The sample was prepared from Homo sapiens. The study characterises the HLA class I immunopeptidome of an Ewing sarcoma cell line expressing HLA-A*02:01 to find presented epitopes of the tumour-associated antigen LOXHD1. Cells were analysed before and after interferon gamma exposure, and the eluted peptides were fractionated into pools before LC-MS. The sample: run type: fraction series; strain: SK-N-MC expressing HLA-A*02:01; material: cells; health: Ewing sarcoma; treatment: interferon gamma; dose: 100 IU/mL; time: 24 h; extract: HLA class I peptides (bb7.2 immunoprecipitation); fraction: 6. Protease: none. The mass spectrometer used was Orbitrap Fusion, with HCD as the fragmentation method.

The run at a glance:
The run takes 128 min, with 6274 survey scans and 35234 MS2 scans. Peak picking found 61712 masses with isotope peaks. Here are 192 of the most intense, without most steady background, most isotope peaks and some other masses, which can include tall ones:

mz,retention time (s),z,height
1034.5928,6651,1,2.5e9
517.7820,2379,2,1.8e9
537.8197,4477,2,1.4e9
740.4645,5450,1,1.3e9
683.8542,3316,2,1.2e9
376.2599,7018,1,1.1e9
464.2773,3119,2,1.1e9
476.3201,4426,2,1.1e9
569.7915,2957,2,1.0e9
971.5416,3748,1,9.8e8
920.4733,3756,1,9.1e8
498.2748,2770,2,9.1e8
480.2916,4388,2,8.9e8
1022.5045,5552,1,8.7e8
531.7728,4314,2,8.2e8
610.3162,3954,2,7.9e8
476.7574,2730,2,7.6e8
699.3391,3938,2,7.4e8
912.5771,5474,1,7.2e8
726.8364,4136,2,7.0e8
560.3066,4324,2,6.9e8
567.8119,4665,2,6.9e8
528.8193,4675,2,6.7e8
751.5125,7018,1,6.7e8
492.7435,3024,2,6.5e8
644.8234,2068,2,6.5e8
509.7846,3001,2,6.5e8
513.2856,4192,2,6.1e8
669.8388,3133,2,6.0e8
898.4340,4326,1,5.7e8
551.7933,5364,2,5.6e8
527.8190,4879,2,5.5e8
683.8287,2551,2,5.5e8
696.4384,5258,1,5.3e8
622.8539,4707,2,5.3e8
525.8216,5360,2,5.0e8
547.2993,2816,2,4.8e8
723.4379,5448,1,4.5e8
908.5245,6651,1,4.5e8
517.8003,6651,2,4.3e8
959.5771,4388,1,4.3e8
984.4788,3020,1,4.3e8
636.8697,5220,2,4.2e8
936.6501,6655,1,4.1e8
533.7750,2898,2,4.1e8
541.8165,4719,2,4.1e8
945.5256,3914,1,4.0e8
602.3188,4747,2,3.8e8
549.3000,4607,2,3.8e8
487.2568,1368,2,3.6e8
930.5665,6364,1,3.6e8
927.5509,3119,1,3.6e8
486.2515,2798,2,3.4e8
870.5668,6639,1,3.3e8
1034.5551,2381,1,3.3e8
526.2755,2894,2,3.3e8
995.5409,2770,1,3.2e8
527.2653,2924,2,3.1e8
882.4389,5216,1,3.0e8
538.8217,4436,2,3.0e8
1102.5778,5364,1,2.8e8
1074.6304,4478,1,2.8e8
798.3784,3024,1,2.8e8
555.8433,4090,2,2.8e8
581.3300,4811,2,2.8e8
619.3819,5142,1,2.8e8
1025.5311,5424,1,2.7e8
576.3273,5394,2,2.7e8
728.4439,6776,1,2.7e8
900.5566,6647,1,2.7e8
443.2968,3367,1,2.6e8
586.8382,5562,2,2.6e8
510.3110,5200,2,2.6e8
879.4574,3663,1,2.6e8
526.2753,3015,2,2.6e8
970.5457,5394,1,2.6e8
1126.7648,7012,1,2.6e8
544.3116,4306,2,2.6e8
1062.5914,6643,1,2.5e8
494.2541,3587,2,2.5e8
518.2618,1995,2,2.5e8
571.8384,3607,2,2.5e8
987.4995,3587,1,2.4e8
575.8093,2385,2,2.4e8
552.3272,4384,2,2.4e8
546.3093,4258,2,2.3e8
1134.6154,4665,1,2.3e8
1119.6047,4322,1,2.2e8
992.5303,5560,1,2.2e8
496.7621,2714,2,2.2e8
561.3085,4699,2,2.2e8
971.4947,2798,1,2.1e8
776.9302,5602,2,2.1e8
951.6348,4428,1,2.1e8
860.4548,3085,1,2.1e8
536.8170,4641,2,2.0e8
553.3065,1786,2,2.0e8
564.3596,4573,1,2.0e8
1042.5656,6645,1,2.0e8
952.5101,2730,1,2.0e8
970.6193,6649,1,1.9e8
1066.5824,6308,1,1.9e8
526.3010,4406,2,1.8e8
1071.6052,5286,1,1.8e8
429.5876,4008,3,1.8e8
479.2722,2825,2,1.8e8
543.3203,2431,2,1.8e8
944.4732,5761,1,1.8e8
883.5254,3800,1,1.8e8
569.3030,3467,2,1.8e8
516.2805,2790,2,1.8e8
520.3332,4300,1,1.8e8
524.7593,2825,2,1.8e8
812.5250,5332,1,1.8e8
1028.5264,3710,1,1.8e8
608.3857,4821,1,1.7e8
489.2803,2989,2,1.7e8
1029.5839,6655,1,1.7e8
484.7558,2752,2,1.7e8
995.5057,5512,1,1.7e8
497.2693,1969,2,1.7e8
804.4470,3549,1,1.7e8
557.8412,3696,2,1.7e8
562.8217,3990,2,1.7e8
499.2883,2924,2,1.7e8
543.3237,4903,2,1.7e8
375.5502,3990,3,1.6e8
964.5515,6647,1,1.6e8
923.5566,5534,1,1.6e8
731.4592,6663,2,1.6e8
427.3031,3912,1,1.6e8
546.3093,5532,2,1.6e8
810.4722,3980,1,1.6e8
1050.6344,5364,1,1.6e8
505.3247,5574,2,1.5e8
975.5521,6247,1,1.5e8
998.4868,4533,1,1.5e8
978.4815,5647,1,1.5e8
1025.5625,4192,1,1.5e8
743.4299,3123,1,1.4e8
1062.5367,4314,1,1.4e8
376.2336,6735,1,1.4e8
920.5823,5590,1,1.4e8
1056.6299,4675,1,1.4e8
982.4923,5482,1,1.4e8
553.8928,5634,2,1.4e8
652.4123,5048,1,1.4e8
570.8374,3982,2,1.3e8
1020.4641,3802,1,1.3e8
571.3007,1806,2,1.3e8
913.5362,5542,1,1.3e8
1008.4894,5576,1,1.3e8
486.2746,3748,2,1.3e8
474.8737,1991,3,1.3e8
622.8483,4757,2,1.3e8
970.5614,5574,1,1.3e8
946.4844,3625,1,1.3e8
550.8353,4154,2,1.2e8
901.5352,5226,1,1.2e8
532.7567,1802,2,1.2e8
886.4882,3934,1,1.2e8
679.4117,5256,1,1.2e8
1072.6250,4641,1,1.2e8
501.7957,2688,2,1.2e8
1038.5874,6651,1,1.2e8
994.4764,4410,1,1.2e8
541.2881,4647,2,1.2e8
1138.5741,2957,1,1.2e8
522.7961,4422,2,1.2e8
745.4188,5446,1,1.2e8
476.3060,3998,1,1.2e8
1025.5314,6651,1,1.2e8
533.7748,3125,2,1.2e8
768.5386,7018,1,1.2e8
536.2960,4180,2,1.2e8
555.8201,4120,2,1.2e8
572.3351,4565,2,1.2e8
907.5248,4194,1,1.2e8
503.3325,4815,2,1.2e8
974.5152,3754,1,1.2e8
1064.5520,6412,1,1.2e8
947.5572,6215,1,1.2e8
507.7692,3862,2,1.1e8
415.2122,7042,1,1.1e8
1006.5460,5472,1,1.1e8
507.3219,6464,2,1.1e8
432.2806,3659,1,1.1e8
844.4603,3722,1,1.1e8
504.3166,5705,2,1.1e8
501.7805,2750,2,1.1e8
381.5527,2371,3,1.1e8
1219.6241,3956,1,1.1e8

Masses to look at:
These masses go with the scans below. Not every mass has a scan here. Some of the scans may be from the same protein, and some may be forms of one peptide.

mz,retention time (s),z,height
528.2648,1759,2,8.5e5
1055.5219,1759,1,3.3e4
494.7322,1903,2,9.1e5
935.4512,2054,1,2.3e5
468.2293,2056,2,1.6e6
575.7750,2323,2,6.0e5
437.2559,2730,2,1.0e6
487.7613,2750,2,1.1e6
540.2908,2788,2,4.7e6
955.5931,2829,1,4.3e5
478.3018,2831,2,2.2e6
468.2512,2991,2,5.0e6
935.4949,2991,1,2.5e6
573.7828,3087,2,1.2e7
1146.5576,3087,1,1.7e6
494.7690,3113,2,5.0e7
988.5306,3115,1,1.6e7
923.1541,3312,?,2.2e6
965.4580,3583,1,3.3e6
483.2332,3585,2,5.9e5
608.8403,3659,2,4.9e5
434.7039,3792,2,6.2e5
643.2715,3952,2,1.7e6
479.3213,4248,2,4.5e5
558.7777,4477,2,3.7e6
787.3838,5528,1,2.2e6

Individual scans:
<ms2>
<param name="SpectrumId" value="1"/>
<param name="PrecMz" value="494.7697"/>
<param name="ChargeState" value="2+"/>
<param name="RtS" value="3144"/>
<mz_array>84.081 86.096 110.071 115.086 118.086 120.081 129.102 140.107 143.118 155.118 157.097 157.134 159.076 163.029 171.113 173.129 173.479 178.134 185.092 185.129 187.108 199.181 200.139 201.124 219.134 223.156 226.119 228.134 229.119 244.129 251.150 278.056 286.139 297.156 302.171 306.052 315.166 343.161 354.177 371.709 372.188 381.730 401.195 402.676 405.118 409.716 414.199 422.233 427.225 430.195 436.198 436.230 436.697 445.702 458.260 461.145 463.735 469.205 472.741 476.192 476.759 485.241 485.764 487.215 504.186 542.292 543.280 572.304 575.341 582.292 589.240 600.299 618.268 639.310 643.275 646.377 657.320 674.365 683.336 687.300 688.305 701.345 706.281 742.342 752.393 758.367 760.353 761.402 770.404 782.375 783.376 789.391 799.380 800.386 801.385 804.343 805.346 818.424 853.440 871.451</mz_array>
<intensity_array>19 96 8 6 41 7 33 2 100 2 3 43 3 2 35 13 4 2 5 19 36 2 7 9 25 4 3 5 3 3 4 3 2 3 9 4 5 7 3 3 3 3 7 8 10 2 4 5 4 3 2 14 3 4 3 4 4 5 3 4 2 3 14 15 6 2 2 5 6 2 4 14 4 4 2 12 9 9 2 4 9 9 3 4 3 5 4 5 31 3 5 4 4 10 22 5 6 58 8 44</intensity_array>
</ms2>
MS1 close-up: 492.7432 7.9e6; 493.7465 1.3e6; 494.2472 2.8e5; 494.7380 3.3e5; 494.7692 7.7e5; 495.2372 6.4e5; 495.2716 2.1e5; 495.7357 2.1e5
Interpretation: GLGDAKDITV
Confidence: 99%
Other possibilities: none close
Protein: Diphthine methyl ester synthase (DPH5, Q9H2P9)
Peak assignments:
* 84.081 = imm K-NH3
* 86.096 = imm L/I
* 118.086 = y1
* 143.118 = a2
* 171.113 = b2
* 200.139 = a3
* 201.124 = y2-H2O
* 219.134 = y2
* 228.134 = b3
* 229.119 = DI internal
* 244.129 = KD internal
* 286.139 = LGD internal
* 315.166 = a4
* 343.161 = b4
* 372.188 = GDAK internal
* 409.716 = y8++
* 414.199 = b5
* 427.225 = b9-H2O++
* 430.195 = DAKD internal
* 436.230 = b9++
* 458.260 = KDIT internal
* 485.764 = precursor-H2O++
* 542.292 = b6
* 575.341 = y5
* 639.310 = b7-H2O
* 646.377 = y6
* 657.320 = b7
* 752.393 = b8-H2O
* 761.402 = y7
* 770.404 = b8
* 818.424 = y8
* 853.440 = b9-H2O
* 871.451 = b9

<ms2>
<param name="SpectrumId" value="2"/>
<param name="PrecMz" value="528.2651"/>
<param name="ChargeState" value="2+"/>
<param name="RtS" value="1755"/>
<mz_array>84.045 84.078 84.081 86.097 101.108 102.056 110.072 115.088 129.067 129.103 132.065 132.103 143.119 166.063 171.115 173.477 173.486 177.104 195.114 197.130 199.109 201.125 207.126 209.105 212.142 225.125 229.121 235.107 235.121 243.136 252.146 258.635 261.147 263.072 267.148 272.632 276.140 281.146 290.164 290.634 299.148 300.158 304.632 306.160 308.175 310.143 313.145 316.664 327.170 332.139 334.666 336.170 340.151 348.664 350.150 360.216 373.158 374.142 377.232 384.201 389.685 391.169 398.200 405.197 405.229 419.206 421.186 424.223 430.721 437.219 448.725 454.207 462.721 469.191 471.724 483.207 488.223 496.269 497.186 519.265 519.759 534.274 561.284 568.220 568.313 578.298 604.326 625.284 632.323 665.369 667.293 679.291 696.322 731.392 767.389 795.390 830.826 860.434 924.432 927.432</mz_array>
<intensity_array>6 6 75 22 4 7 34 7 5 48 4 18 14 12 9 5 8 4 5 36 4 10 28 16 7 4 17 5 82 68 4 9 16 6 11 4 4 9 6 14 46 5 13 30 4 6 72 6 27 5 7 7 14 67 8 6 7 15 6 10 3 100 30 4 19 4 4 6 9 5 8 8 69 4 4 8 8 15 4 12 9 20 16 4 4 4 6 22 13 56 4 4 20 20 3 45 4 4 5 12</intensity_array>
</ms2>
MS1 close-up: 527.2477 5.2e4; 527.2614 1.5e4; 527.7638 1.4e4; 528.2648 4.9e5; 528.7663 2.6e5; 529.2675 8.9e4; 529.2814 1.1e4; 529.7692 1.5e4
Interpretation: KM(ox)DPHAVEI
Confidence: 99%
Other possibilities: none close
Protein: ETS domain-containing protein Elk-3 (ELK3, P41970)
Peak assignments:
* 84.045 = imm E-H2O
* 84.081 = imm K-NH3
* 86.097 = imm L/I
* 101.108 = a1
* 102.056 = imm E
* 110.072 = imm H
* 132.103 = y1
* 143.119 = AV-CO internal
* 171.115 = AV internal
* 201.125 = VE-CO internal
* 207.126 = PH-CO internal
* 209.105 = HA internal
* 212.142 = b2-CH4SO
* 229.121 = VE internal
* 235.121 = PH internal
* 243.136 = y2-H2O
* 261.147 = y2
* 263.072 = M(ox)D internal
* 276.140 = b2
* 300.158 = AVE internal
* 304.632 = b5-NH3++
* 306.160 = PHA internal
* 308.175 = HAV internal
* 313.145 = b5++
* 327.170 = b3-CH4SO
* 340.151 = b6-NH3++
* 348.664 = b6++
* 350.150 = DPH internal
* 360.216 = y3
* 373.158 = b3-H2O
* 374.142 = b3-NH3
* 389.685 = b7-NH3++
* 391.169 = b3
* 398.200 = b7++
* 405.229 = PHAV internal
* 421.186 = DPHA internal
* 424.223 = b4-CH4SO
* 437.219 = HAVE internal
* 454.207 = b8-NH3++
* 462.721 = b8++
* 488.223 = b4
* 496.269 = precursor-CH4SO++
* 497.186 = M(ox)DPH internal
* 519.265 = precursor-H2O++
* 519.759 = precursor-NH3++
* 534.274 = PHAVE internal
* 561.284 = b5-CH4SO
* 568.313 = y5
* 625.284 = b5
* 632.323 = b6-CH4SO
* 665.369 = y6
* 679.291 = b6-NH3
* 696.322 = b6
* 731.392 = b7-CH4SO
* 795.390 = b7
* 860.434 = b8-CH4SO
* 924.432 = b8
* 927.432 = y8

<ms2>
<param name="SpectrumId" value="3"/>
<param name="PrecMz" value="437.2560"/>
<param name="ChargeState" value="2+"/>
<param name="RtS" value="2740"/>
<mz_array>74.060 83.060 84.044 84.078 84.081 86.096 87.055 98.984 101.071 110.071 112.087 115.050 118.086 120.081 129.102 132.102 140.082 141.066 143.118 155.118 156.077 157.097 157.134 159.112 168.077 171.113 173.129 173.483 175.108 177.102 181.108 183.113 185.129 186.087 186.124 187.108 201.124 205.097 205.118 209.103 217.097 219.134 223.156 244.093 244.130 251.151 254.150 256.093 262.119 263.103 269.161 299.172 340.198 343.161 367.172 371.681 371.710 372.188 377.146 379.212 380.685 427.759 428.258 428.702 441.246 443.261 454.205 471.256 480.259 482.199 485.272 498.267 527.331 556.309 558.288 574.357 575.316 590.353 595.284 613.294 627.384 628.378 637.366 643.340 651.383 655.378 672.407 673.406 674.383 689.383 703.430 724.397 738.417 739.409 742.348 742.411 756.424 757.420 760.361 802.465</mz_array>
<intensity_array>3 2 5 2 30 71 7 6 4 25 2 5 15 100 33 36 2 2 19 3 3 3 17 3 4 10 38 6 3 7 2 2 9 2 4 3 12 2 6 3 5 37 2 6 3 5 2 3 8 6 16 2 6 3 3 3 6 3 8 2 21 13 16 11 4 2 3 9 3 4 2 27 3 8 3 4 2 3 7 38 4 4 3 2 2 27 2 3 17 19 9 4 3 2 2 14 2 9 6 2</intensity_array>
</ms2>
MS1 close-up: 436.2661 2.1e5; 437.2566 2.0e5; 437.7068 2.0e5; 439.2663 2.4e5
Interpretation: ALKDGAVSL
Confidence: 99%
Other possibilities: none close
Protein: Neurexin-3 (NRXN3, Q9Y4C0)
Peak assignments:
* 84.081 = imm K-NH3
* 86.096 = imm L/I
* 132.102 = y1
* 157.134 = a2
* 185.129 = b2
* 201.124 = y2-H2O
* 219.134 = y2
* 244.093 = DGA internal
* 343.161 = DGAV internal
* 371.710 = b8++
* 372.188 = KDGA internal
* 485.272 = b5
* 556.309 = b6
* 627.384 = a7
* 637.366 = b7-H2O
* 655.378 = b7
* 689.383 = y7
* 724.397 = b8-H2O
* 742.411 = b8
* 802.465 = y8

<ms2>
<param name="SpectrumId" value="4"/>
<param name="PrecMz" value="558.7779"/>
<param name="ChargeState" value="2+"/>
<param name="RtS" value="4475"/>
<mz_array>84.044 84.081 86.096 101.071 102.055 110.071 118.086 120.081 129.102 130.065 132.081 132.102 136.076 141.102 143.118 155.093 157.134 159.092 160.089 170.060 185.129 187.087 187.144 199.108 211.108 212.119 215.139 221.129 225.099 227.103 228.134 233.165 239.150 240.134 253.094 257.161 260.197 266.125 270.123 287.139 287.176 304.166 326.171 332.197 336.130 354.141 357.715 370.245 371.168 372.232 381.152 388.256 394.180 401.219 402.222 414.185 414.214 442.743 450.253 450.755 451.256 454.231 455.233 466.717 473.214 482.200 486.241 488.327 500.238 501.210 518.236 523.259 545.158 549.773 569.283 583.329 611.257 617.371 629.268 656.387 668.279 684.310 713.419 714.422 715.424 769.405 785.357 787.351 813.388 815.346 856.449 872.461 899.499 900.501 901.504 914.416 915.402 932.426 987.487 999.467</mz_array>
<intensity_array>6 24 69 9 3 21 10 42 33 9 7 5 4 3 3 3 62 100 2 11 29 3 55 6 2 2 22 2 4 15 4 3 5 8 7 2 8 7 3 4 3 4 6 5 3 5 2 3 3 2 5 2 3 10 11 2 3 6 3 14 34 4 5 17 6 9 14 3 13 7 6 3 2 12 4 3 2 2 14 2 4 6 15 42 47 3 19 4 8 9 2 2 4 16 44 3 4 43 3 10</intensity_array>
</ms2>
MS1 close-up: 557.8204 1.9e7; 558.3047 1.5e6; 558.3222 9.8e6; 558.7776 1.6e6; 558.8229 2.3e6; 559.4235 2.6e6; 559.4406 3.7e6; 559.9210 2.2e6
Interpretation: ALFTDHQWV
Confidence: 99%
Other possibilities: none close
Protein: Neuroligin-4, X-linked (NLGN4X, Q8N0W4) (or a close relative)
Peak assignments:
* 84.044 = imm Q-NH3
* 86.096 = imm L/I
* 101.071 = imm Q
* 110.071 = imm H
* 118.086 = y1
* 120.081 = imm F
* 157.134 = a2
* 159.092 = imm W
* 185.129 = b2
* 225.099 = DH-CO internal
* 253.094 = DH internal
* 266.125 = HQ internal
* 304.166 = y2
* 332.197 = b3
* 336.130 = TDH-H2O internal
* 354.141 = TDH internal
* 381.152 = DHQ internal
* 414.214 = y3-H2O
* 466.717 = y7++
* 482.200 = TDHQ internal
* 500.238 = b8++
* 501.210 = FTDH internal
* 523.259 = y8++
* 549.773 = precursor-H2O++
* 569.283 = y4
* 684.310 = y5
* 785.357 = y6
* 813.388 = b7
* 914.416 = y7-H2O
* 915.402 = y7-NH3
* 932.426 = y7
* 999.467 = b8
Probably mixed in: TLWPEVQKL (2+, m/z 557.32): y1 132.102, b2 215.139, y2 260.197, y3 388.256, b3 401.219, y6 713.419, y7 899.499

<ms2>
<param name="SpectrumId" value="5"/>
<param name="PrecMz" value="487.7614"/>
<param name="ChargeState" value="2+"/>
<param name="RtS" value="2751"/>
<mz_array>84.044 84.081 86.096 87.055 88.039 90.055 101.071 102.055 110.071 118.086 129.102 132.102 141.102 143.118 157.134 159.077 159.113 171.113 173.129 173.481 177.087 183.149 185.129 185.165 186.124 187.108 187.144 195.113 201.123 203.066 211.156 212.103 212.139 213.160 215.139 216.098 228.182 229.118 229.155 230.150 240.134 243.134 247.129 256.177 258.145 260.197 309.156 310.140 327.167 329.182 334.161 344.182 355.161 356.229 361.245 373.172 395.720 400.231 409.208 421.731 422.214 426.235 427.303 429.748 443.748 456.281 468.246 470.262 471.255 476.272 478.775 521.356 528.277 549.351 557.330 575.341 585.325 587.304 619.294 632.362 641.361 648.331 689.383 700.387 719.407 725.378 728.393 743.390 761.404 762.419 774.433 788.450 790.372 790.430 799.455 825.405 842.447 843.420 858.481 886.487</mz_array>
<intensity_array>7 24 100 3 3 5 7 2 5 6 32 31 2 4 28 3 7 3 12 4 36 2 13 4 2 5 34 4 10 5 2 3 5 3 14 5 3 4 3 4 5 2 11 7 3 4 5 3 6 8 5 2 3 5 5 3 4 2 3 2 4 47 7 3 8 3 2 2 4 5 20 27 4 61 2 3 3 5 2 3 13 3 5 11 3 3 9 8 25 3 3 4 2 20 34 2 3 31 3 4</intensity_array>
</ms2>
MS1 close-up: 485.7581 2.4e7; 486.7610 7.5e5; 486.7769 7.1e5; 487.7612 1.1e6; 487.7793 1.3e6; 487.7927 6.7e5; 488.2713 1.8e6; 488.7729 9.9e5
Interpretation: KVQDGLSDI
Confidence: 99%
Other possibilities: none close
Protein: Transcriptional regulator ATRX (ATRX, P46100)
Peak assignments:
* 84.044 = imm Q-NH3
* 84.081 = imm K-NH3
* 86.096 = imm L/I
* 88.039 = imm D
* 101.071 = imm Q
* 132.102 = y1
* 229.118 = y2-H2O
* 240.134 = GLS-H2O internal
* 247.129 = y2
* 258.145 = GLS internal
* 334.161 = y3
* 356.229 = b3
* 373.172 = DGLS internal
* 422.214 = b8++
* 471.255 = b4
* 528.277 = b5
* 619.294 = y6
* 641.361 = b6
* 728.393 = b7
* 825.405 = b8-H2O
* 843.420 = b8

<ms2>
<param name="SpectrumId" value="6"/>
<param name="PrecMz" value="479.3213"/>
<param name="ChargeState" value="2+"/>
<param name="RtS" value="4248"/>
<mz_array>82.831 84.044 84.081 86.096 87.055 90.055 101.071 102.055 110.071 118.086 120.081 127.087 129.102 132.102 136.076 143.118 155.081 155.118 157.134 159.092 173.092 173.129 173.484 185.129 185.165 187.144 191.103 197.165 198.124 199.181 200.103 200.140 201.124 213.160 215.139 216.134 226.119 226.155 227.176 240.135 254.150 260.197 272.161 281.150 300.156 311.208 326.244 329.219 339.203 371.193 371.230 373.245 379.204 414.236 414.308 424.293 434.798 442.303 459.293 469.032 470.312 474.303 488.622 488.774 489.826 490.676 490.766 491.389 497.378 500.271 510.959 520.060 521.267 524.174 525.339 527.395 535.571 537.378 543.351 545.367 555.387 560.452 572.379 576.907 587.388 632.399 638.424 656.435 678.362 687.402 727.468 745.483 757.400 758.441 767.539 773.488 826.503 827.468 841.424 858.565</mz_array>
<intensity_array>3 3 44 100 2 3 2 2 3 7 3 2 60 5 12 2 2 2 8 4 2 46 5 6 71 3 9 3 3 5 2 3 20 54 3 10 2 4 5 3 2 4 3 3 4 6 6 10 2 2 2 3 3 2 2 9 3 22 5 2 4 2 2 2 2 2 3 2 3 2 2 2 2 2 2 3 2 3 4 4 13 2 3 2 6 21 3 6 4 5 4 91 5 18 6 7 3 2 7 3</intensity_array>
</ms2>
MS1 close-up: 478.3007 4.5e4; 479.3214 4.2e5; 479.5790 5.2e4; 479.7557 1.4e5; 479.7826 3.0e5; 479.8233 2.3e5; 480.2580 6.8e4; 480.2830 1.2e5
Interpretation: VILSKILTA
Confidence: 99%
Other possibilities: none close
Protein: Rapamycin-insensitive companion of mTOR (RICTOR, Q6R327)
Peak assignments:
* 84.081 = imm K-NH3
* 86.096 = imm L/I
* 90.055 = y1
* 173.092 = y2-H2O
* 173.129 = LS-CO internal
* 185.165 = a2
* 187.144 = LT-CO internal
* 191.103 = y2
* 198.124 = SK-H2O internal
* 199.181 = IL-CO internal
* 201.124 = LS internal
* 213.160 = b2
* 215.139 = LT internal
* 216.134 = SK internal
* 227.176 = IL internal
* 311.208 = LSK-H2O internal
* 326.244 = b3
* 329.219 = LSK internal
* 373.245 = y7++
* 434.798 = b8++
* 442.303 = ILSK internal
* 470.312 = precursor-H2O++
* 545.367 = y5
* 632.399 = y6
* 727.468 = y7-H2O
* 745.483 = y7
* 767.539 = b7
* 858.565 = y8

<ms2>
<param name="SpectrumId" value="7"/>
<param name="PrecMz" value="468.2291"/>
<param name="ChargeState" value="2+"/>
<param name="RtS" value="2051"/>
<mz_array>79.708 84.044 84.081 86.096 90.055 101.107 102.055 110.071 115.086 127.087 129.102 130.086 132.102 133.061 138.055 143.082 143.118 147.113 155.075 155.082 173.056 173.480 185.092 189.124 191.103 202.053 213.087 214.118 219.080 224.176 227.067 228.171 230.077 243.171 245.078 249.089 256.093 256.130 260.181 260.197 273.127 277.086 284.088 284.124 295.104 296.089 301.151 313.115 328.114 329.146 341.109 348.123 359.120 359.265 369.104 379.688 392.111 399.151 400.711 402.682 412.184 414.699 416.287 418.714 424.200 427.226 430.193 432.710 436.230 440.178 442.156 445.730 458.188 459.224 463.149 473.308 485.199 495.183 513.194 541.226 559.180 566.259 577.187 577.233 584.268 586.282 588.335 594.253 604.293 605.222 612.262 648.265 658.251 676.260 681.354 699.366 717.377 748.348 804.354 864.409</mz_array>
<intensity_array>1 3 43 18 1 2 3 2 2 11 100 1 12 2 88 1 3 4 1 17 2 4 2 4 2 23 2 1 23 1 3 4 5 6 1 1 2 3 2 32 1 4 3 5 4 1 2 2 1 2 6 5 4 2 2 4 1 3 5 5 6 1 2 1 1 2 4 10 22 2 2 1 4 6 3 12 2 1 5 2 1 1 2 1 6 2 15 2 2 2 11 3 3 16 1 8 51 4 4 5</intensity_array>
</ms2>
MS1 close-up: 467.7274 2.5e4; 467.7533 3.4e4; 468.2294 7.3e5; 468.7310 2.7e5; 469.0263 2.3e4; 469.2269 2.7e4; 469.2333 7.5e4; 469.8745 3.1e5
Interpretation: AM(ox)EDGGVKL
Confidence: 99%
Other possibilities: none close
Protein: Vacuolar fusion protein CCZ1 homolog (CCZ1, P86791)
Peak assignments:
* 84.044 = imm E-H2O
* 84.081 = imm K-NH3
* 86.096 = imm L/I
* 101.107 = imm K
* 102.055 = imm E
* 132.102 = y1
* 155.082 = b2-CH4SO
* 214.118 = GGV internal
* 219.080 = b2
* 230.077 = DGG internal
* 243.171 = y2-NH3
* 260.197 = y2
* 284.124 = b3-CH4SO
* 329.146 = DGGV internal
* 348.123 = b3
* 359.120 = EDGG internal
* 359.265 = y3
* 392.111 = M(ox)ED internal
* 399.151 = b4-CH4SO
* 400.711 = y8-CH4SO++
* 402.682 = b8++
* 416.287 = y4
* 424.200 = y8-NH3++
* 432.710 = y8++
* 436.230 = precursor-CH4SO++
* 459.224 = precursor-H2O++
* 463.149 = b4
* 473.308 = y5
* 513.194 = b6-CH4SO
* 559.180 = b6-H2O
* 577.187 = b6
* 588.335 = y6
* 612.262 = b7-CH4SO
* 648.265 = a7
* 658.251 = b7-H2O
* 676.260 = b7
* 699.366 = y7-H2O
* 717.377 = y7
* 804.354 = b8
* 864.409 = y8

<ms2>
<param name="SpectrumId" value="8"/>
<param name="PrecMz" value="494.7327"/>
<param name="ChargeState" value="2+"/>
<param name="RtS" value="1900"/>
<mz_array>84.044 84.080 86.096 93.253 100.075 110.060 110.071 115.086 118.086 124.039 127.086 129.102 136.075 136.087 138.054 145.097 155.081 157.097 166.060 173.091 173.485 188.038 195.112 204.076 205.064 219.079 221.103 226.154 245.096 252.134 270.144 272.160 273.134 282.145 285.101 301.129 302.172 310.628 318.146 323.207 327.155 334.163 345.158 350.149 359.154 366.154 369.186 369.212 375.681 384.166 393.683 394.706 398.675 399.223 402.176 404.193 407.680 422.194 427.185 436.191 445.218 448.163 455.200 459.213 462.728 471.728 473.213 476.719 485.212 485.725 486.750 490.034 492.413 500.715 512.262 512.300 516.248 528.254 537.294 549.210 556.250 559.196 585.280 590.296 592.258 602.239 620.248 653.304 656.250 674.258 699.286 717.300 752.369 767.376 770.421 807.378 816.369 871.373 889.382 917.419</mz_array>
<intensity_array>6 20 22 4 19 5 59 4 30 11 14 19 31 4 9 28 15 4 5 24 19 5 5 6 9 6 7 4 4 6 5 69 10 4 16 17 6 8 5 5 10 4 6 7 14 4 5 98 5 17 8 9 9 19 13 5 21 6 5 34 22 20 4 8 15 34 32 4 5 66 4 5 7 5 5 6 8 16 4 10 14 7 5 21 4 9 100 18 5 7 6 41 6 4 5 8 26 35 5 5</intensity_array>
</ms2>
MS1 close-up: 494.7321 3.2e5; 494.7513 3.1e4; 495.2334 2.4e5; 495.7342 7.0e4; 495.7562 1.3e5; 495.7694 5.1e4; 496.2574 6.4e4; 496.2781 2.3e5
Interpretation: ATYHM(ox)PPGV
Confidence: 99%
Other possibilities: none close
Protein: Homeobox protein Nkx-2.4 (NKX2-4, Q9H2Z4)
Peak assignments:
* 100.075 = y1-H2O
* 110.071 = imm H
* 118.086 = y1
* 136.075 = imm Y
* 145.097 = a2
* 155.081 = b2-H2O
* 157.097 = y2-H2O
* 173.091 = b2
* 195.112 = PP internal
* 245.096 = M(ox)P internal
* 252.134 = PPG internal
* 272.160 = y3
* 273.134 = YH-CO internal
* 285.101 = HM(ox) internal
* 301.129 = YH internal
* 310.628 = b5++
* 318.146 = b3-H2O
* 327.155 = y6++
* 350.149 = b6-H2O++
* 359.154 = b6++
* 369.212 = y4
* 384.166 = TYH-H2O internal
* 398.675 = b7-H2O++
* 402.176 = TYH internal
* 407.680 = b7++
* 427.185 = b8-H2O++
* 436.191 = b8++
* 445.218 = a4
* 448.163 = YHM(ox) internal
* 455.200 = b4-H2O
* 459.213 = y8++
* 462.728 = precursor-CH4SO++
* 473.213 = b4
* 485.725 = precursor-H2O++
* 516.248 = y5
* 549.210 = TYHM(ox) internal
* 556.250 = b5-CH4SO
* 602.239 = b5-H2O
* 620.248 = b5
* 653.304 = y6
* 699.286 = b6-H2O
* 717.300 = b6
* 752.369 = y7-CH4SO
* 807.378 = b8-CH4SO
* 816.369 = y7
* 871.373 = b8
* 917.419 = y8

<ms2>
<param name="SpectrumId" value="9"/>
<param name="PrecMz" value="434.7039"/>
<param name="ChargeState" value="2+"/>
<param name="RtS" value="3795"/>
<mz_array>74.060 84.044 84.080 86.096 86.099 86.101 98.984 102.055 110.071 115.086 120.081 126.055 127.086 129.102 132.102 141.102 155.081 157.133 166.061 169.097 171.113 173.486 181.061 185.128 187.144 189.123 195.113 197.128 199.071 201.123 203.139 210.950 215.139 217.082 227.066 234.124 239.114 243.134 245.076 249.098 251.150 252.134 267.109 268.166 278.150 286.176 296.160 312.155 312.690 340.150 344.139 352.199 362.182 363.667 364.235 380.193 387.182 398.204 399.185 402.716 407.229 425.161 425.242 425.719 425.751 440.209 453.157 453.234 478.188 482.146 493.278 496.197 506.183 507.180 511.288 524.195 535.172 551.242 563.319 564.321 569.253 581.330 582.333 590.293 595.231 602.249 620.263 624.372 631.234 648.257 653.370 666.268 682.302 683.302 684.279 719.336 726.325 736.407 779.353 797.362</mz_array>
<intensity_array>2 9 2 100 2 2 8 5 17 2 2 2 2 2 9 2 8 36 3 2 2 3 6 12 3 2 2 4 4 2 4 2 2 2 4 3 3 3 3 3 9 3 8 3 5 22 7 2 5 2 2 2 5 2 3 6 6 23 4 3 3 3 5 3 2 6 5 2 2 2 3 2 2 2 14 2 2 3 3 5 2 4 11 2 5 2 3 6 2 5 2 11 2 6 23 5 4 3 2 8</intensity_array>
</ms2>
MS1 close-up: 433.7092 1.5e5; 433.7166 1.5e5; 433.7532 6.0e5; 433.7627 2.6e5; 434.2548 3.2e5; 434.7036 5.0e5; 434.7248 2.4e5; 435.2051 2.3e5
Interpretation: no confident match

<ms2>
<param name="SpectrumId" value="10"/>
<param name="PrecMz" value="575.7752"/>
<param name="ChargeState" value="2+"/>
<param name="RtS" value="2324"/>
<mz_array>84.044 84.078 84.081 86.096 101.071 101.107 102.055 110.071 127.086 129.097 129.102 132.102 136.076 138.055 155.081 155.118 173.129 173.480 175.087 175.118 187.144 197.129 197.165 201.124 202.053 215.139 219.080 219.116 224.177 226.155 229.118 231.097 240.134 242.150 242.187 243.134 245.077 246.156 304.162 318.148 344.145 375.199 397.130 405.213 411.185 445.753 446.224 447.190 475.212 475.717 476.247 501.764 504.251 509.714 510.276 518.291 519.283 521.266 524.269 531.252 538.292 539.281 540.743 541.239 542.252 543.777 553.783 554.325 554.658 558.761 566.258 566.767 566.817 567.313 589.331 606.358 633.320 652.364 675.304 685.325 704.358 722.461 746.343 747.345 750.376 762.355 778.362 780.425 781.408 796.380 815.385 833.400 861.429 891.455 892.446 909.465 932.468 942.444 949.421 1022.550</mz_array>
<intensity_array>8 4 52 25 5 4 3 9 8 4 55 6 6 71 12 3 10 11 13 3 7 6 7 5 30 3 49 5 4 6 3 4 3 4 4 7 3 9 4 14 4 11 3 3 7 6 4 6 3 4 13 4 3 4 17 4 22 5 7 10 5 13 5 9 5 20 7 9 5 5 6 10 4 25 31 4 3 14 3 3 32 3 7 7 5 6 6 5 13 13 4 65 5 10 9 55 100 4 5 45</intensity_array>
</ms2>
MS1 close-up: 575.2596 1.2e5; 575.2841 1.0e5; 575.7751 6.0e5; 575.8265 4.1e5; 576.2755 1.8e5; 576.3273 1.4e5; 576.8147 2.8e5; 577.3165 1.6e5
Interpretation: AM(ox)VEDLTERA
Confidence: 99%
Other possibilities: none close
Protein: Zinc finger and SCAN domain-containing protein 25 (ZSCAN25, Q6NSZ9)
Peak assignments:
* 84.044 = imm E-H2O
* 86.096 = imm L/I
* 102.055 = imm E
* 155.081 = b2-CH4SO
* 219.080 = b2
* 246.156 = y2
* 318.148 = b3
* 344.145 = VED internal
* 375.199 = y3
* 447.190 = b4
* 476.247 = y4
* 531.252 = b9++
* 543.777 = precursor-CH4SO++
* 566.767 = precursor-H2O++
* 589.331 = y5
* 675.304 = b6
* 704.358 = y6
* 815.385 = y7-H2O
* 833.400 = y7
* 932.468 = y8

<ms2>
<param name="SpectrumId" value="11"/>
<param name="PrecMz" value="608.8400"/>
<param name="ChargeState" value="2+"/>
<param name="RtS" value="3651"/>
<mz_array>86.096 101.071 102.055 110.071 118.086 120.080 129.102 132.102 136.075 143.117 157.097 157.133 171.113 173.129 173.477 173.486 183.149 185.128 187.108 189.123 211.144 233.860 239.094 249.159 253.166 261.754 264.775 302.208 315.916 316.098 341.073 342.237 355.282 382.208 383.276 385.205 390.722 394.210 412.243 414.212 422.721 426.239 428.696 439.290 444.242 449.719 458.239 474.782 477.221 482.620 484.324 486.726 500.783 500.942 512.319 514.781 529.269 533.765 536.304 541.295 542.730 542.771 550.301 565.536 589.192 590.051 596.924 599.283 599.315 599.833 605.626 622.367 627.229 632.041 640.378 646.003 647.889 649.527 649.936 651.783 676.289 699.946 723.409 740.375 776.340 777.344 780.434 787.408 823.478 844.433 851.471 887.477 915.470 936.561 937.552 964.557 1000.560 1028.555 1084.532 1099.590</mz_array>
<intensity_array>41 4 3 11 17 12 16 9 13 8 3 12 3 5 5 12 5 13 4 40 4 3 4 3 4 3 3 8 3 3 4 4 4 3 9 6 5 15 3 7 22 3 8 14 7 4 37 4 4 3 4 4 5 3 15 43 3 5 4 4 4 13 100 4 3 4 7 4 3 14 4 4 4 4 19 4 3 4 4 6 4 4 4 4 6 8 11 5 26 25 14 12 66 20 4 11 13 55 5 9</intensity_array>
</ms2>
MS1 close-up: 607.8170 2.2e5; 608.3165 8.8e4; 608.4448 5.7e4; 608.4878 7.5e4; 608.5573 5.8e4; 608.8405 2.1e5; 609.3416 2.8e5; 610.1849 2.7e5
Interpretation: RLLEQM(ox)GALAV
Confidence: 99%
Other possibilities: none close
Protein: Zinc finger BED domain-containing protein 3 (ZBED3, Q96IU2)
Peak assignments:
* 86.096 = imm L/I
* 101.071 = imm Q
* 102.055 = imm E
* 118.086 = y1
* 157.133 = AL-CO internal
* 171.113 = y2-H2O
* 185.128 = AL internal
* 189.123 = y2
* 253.166 = b2-NH3
* 302.208 = y3
* 355.282 = a3
* 383.276 = b3
* 385.205 = b6-H2O++
* 394.210 = b6++
* 414.212 = b7-NH3++
* 422.721 = b7++
* 458.239 = b8++
* 484.324 = a4
* 512.319 = b4
* 514.781 = b9++
* 541.295 = b10-H2O++
* 550.301 = b10++
* 599.833 = precursor-H2O++
* 622.367 = b5-H2O
* 640.378 = b5
* 723.409 = b6-CH4SO
* 780.434 = b7-CH4SO
* 787.408 = b6
* 844.433 = b7
* 851.471 = b8-CH4SO
* 887.477 = a8
* 915.470 = b8
* 964.557 = b9-CH4SO
* 1000.560 = a9
* 1028.555 = b9
* 1099.590 = b10

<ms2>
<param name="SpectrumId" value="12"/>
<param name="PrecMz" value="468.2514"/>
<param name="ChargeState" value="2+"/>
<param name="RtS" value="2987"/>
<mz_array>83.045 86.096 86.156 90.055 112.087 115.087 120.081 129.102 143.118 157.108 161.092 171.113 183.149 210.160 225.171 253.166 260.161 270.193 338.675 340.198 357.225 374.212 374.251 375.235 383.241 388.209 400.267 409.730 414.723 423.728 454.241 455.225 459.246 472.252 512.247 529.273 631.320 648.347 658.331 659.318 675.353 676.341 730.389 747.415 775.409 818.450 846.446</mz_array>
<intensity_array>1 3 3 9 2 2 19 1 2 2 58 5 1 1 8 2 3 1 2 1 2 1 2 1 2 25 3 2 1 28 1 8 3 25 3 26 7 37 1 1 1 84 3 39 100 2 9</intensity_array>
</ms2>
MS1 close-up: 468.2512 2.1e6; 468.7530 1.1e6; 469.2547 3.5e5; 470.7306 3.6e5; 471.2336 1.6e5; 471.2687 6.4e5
Interpretation: RLSDGFVAA
Confidence: 99%
Other possibilities: none close
Protein: Rapamycin-insensitive companion of mTOR (RICTOR, Q6R327)
Peak assignments:
* 86.096 = imm L/I
* 90.055 = y1
* 112.087 = imm R-NH3
* 120.081 = imm F
* 143.118 = VA-CO internal
* 161.092 = y2
* 171.113 = VA internal
* 253.166 = b2-NH3
* 260.161 = y3
* 270.193 = b2
* 338.675 = b6++
* 340.198 = b3-NH3
* 357.225 = b3
* 388.209 = b7++
* 414.723 = b8-H2O++
* 423.728 = b8++
* 454.241 = b4-H2O
* 455.225 = b4-NH3
* 459.246 = precursor-H2O++
* 472.252 = b4
* 512.247 = b5-NH3
* 529.273 = b5
* 648.347 = a6
* 658.331 = b6-H2O
* 659.318 = b6-NH3
* 676.341 = b6
* 747.415 = a7
* 775.409 = b7
* 818.450 = a8
* 846.446 = b8

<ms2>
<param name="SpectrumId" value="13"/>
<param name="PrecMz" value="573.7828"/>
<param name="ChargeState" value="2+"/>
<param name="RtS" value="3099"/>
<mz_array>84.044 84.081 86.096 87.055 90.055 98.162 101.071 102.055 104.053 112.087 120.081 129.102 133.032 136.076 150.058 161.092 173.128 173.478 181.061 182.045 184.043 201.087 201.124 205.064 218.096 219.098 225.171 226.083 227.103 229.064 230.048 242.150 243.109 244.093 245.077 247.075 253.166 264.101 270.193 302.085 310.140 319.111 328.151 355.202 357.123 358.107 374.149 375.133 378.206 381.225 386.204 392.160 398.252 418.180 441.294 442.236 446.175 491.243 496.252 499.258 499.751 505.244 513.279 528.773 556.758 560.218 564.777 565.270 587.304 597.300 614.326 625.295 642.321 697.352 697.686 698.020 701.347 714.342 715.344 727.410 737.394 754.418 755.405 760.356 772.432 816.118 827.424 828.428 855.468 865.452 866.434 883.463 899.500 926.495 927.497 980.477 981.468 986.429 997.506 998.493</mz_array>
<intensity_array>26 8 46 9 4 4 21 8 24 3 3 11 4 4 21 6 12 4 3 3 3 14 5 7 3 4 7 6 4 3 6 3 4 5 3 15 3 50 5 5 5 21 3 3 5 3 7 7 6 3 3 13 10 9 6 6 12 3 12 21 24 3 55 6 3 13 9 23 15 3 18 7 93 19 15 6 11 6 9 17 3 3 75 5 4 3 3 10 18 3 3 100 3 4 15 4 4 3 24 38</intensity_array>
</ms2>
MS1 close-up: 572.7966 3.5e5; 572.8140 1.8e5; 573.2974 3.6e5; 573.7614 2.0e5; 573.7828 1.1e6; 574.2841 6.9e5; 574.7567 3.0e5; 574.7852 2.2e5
Interpretation: RLQDEIQNM
Confidence: 99%
Other possibilities: none close
Protein: Vimentin (VIM, P08670)
Peak assignments:
* 84.044 = imm E-H2O
* 86.096 = imm L/I
* 87.055 = imm N
* 101.071 = imm Q
* 102.055 = imm E
* 104.053 = imm M
* 112.087 = imm R-NH3
* 150.058 = y1
* 242.150 = LQ internal
* 243.109 = QN internal
* 244.093 = QD internal
* 245.077 = DE internal
* 247.075 = y2-NH3
* 253.166 = b2-NH3
* 264.101 = y2
* 270.193 = b2
* 374.149 = y3-H2O
* 375.133 = y3-NH3
* 378.206 = b6++
* 381.225 = b3-NH3
* 392.160 = y3
* 398.252 = b3
* 442.236 = b7++
* 496.252 = b4-NH3
* 499.258 = b8++
* 505.244 = y4
* 513.279 = b4
* 564.777 = precursor-H2O++
* 565.270 = precursor-NH3++
* 614.326 = a5
* 625.295 = b5-NH3
* 642.321 = b5
* 727.410 = a6
* 737.394 = b6-H2O
* 755.405 = b6
* 855.468 = a7
* 865.452 = b7-H2O
* 866.434 = b7-NH3
* 883.463 = b7
* 980.477 = b8-NH3
* 997.506 = b8

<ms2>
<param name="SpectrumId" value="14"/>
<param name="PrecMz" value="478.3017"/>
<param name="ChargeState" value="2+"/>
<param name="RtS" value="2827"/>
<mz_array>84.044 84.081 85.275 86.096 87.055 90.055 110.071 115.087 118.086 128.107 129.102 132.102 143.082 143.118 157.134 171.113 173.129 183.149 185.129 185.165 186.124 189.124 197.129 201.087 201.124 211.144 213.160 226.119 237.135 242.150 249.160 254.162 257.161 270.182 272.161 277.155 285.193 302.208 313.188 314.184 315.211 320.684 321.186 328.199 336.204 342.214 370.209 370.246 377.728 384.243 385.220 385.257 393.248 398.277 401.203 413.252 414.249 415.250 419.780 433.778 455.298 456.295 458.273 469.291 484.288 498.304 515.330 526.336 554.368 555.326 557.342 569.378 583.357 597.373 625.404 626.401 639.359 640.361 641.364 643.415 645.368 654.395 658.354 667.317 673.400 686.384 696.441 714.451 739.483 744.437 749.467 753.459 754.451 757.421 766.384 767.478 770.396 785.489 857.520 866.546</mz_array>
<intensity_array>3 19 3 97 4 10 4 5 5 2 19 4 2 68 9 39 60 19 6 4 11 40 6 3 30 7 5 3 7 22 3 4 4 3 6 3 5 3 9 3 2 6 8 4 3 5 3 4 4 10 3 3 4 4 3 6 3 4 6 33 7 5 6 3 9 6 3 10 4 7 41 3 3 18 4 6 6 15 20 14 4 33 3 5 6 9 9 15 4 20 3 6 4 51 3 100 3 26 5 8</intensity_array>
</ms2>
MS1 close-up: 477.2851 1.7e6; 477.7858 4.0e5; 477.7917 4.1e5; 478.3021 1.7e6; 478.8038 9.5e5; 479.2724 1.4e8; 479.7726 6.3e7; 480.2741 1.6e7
Interpretation: GLAAGKGVIVA
Confidence: 99%
Other possibilities: none close
Protein: Trifunctional purine biosynthetic protein adenosine-3 (GART, P22102)
Peak assignments:
* 84.081 = imm K-NH3
* 86.096 = imm L/I
* 90.055 = y1
* 115.087 = AA-CO internal
* 143.082 = AA internal
* 143.118 = a2
* 157.134 = LA-CO internal
* 171.113 = b2
* 185.129 = LA internal
* 185.165 = VI-CO internal
* 186.124 = GK internal
* 189.124 = y2
* 213.160 = VI internal
* 242.150 = b3
* 257.161 = AGK internal
* 270.182 = GVI internal
* 285.193 = a4
* 302.208 = y3
* 313.188 = b4
* 314.184 = AGKG internal
* 328.199 = AAGK internal
* 342.214 = a5
* 370.209 = b5
* 384.243 = b9++
* 393.248 = y9++
* 398.277 = KGVI internal
* 433.778 = b10++
* 469.291 = precursor-H2O++
* 498.304 = b6
* 555.326 = b7
* 626.401 = a8
* 643.415 = y7
* 654.395 = b8
* 714.451 = y8
* 739.483 = a9
* 749.467 = b9-H2O
* 767.478 = b9
* 785.489 = y9
* 866.546 = b10
Probably mixed in: SLAEPRVSV (2+, m/z 479.27): y1 118.086, b2 201.124, b3 272.161, b4 401.203, y5 557.342, y6 686.384, y7 757.421

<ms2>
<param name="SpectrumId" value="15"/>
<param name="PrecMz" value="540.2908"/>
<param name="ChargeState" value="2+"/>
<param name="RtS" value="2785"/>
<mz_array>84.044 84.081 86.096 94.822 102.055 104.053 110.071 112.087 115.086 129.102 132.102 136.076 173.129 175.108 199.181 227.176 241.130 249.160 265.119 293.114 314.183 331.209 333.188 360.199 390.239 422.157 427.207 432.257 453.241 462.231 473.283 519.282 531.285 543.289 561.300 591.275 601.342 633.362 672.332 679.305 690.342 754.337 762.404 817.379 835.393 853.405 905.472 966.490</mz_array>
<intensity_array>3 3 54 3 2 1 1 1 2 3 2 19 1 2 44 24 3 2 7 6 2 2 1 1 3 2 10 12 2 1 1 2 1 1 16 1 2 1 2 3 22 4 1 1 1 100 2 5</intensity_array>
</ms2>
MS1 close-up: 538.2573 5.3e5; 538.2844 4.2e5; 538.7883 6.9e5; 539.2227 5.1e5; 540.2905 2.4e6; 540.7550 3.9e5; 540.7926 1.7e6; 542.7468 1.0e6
Interpretation: LIYEETRGV
Confidence: 99%
Other possibilities: none close
Protein: Histone H4 (H4C1, P62805)
Peak assignments:
* 84.044 = imm E-H2O
* 86.096 = imm L/I
* 102.055 = imm E
* 112.087 = imm R-NH3
* 136.076 = imm Y
* 175.108 = y2
* 199.181 = a2
* 227.176 = b2
* 265.119 = YE-CO internal
* 293.114 = YE internal
* 314.183 = y3-NH3
* 331.209 = y3
* 390.239 = b3
* 422.157 = YEE internal
* 427.207 = y7++
* 432.257 = y4
* 453.241 = b7++
* 519.282 = b4
* 531.285 = precursor-H2O++
* 543.289 = y5-H2O
* 561.300 = y5
* 672.332 = y6-H2O
* 690.342 = y6
* 835.393 = y7-H2O
* 853.405 = y7
* 905.472 = b7
* 966.490 = y8

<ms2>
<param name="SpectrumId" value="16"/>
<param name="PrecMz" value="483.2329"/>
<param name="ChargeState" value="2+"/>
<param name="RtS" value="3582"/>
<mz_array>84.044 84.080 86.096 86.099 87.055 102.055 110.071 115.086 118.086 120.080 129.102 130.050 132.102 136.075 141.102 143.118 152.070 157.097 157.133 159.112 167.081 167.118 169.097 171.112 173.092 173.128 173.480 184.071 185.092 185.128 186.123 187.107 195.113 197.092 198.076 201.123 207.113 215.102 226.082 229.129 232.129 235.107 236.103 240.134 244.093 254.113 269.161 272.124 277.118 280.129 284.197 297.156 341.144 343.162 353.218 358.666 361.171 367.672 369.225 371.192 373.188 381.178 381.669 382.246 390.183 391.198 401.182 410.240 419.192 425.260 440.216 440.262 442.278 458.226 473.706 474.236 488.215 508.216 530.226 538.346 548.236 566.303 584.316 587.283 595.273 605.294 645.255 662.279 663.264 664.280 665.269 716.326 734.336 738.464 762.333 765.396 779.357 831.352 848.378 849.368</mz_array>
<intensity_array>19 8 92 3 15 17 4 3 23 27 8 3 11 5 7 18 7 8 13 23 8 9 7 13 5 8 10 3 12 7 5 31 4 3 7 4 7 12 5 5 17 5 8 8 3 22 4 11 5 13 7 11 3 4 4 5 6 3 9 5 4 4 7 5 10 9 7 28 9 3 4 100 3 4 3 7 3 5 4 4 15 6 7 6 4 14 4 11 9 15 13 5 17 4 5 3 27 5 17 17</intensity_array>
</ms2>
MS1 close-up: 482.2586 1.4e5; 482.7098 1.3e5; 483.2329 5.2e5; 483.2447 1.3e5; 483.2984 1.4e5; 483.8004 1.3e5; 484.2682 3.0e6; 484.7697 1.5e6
Interpretation: VSPSSFENV
Confidence: 99%
Other possibilities: none close
Protein: Cell division control protein 42 homolog (CDC42, P60953)
Peak assignments:
* 84.044 = imm E-H2O
* 87.055 = imm N
* 102.055 = imm E
* 118.086 = y1
* 120.080 = imm F
* 159.112 = a2
* 169.097 = b2-H2O
* 187.107 = b2
* 215.102 = y2-NH3
* 232.129 = y2
* 254.113 = SPS-H2O internal
* 272.124 = SPS internal
* 343.162 = y3-H2O
* 361.171 = y3
* 371.192 = b4
* 419.192 = PSSF internal
* 440.216 = b5-H2O
* 458.226 = b5
* 548.236 = PSSFE internal
* 587.283 = b6-H2O
* 595.273 = y5
* 605.294 = b6
* 662.279 = PSSFEN internal
* 716.326 = b7-H2O
* 734.336 = b7
* 762.333 = y7-NH3
* 779.357 = y7
* 831.352 = b8-NH3
* 848.378 = b8
* 849.368 = y8-NH3

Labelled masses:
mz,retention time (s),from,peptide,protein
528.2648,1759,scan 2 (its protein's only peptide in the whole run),KM(ox)DPHAVEI,ELK3 (rests on one peptide)
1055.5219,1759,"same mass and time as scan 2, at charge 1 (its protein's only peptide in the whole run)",KM(ox)DPHAVEI,ELK3 (rests on one peptide)
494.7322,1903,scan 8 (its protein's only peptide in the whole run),ATYHM(ox)PPGV,NKX2-4 (rests on one peptide)
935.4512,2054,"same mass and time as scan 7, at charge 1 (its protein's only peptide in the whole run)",AM(ox)EDGGVKL,CCZ1 (rests on one peptide)
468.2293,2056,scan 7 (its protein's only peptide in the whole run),AM(ox)EDGGVKL,CCZ1 (rests on one peptide)
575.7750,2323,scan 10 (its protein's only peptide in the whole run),AM(ox)VEDLTERA,ZSCAN25 (rests on one peptide)
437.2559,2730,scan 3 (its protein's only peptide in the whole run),ALKDGAVSL,NRXN3 (rests on one peptide)
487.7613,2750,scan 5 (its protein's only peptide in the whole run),KVQDGLSDI,ATRX (rests on one peptide)
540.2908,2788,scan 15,LIYEETRGV,H4C1
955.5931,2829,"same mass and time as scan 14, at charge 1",GLAAGKGVIVA,GART
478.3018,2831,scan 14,GLAAGKGVIVA,GART
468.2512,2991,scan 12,RLSDGFVAA,RICTOR
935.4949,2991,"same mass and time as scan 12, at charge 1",RLSDGFVAA,RICTOR
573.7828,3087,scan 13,RLQDEIQNM,VIM
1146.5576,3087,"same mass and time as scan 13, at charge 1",RLQDEIQNM,VIM
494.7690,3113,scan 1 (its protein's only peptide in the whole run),GLGDAKDITV,DPH5 (rests on one peptide)
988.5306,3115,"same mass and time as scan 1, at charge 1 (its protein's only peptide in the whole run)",GLGDAKDITV,DPH5 (rests on one peptide)
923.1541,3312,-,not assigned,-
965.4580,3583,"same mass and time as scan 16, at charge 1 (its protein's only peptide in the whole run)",VSPSSFENV,CDC42 (rests on one peptide)
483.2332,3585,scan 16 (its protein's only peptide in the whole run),VSPSSFENV,CDC42 (rests on one peptide)
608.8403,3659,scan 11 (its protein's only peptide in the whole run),RLLEQM(ox)GALAV,ZBED3 (rests on one peptide)
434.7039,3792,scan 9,not assigned,-
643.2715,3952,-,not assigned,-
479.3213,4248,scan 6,VILSKILTA,RICTOR
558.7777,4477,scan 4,ALFTDHQWV,NLGN4X (or a close relative)
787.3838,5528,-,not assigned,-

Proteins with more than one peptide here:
- Scans 6 and 12: 2 peptides of Rapamycin-insensitive companion of mTOR (RICTOR, Q6R327). These scans cover residues 363-371 and 715-723 of its 1708 residues.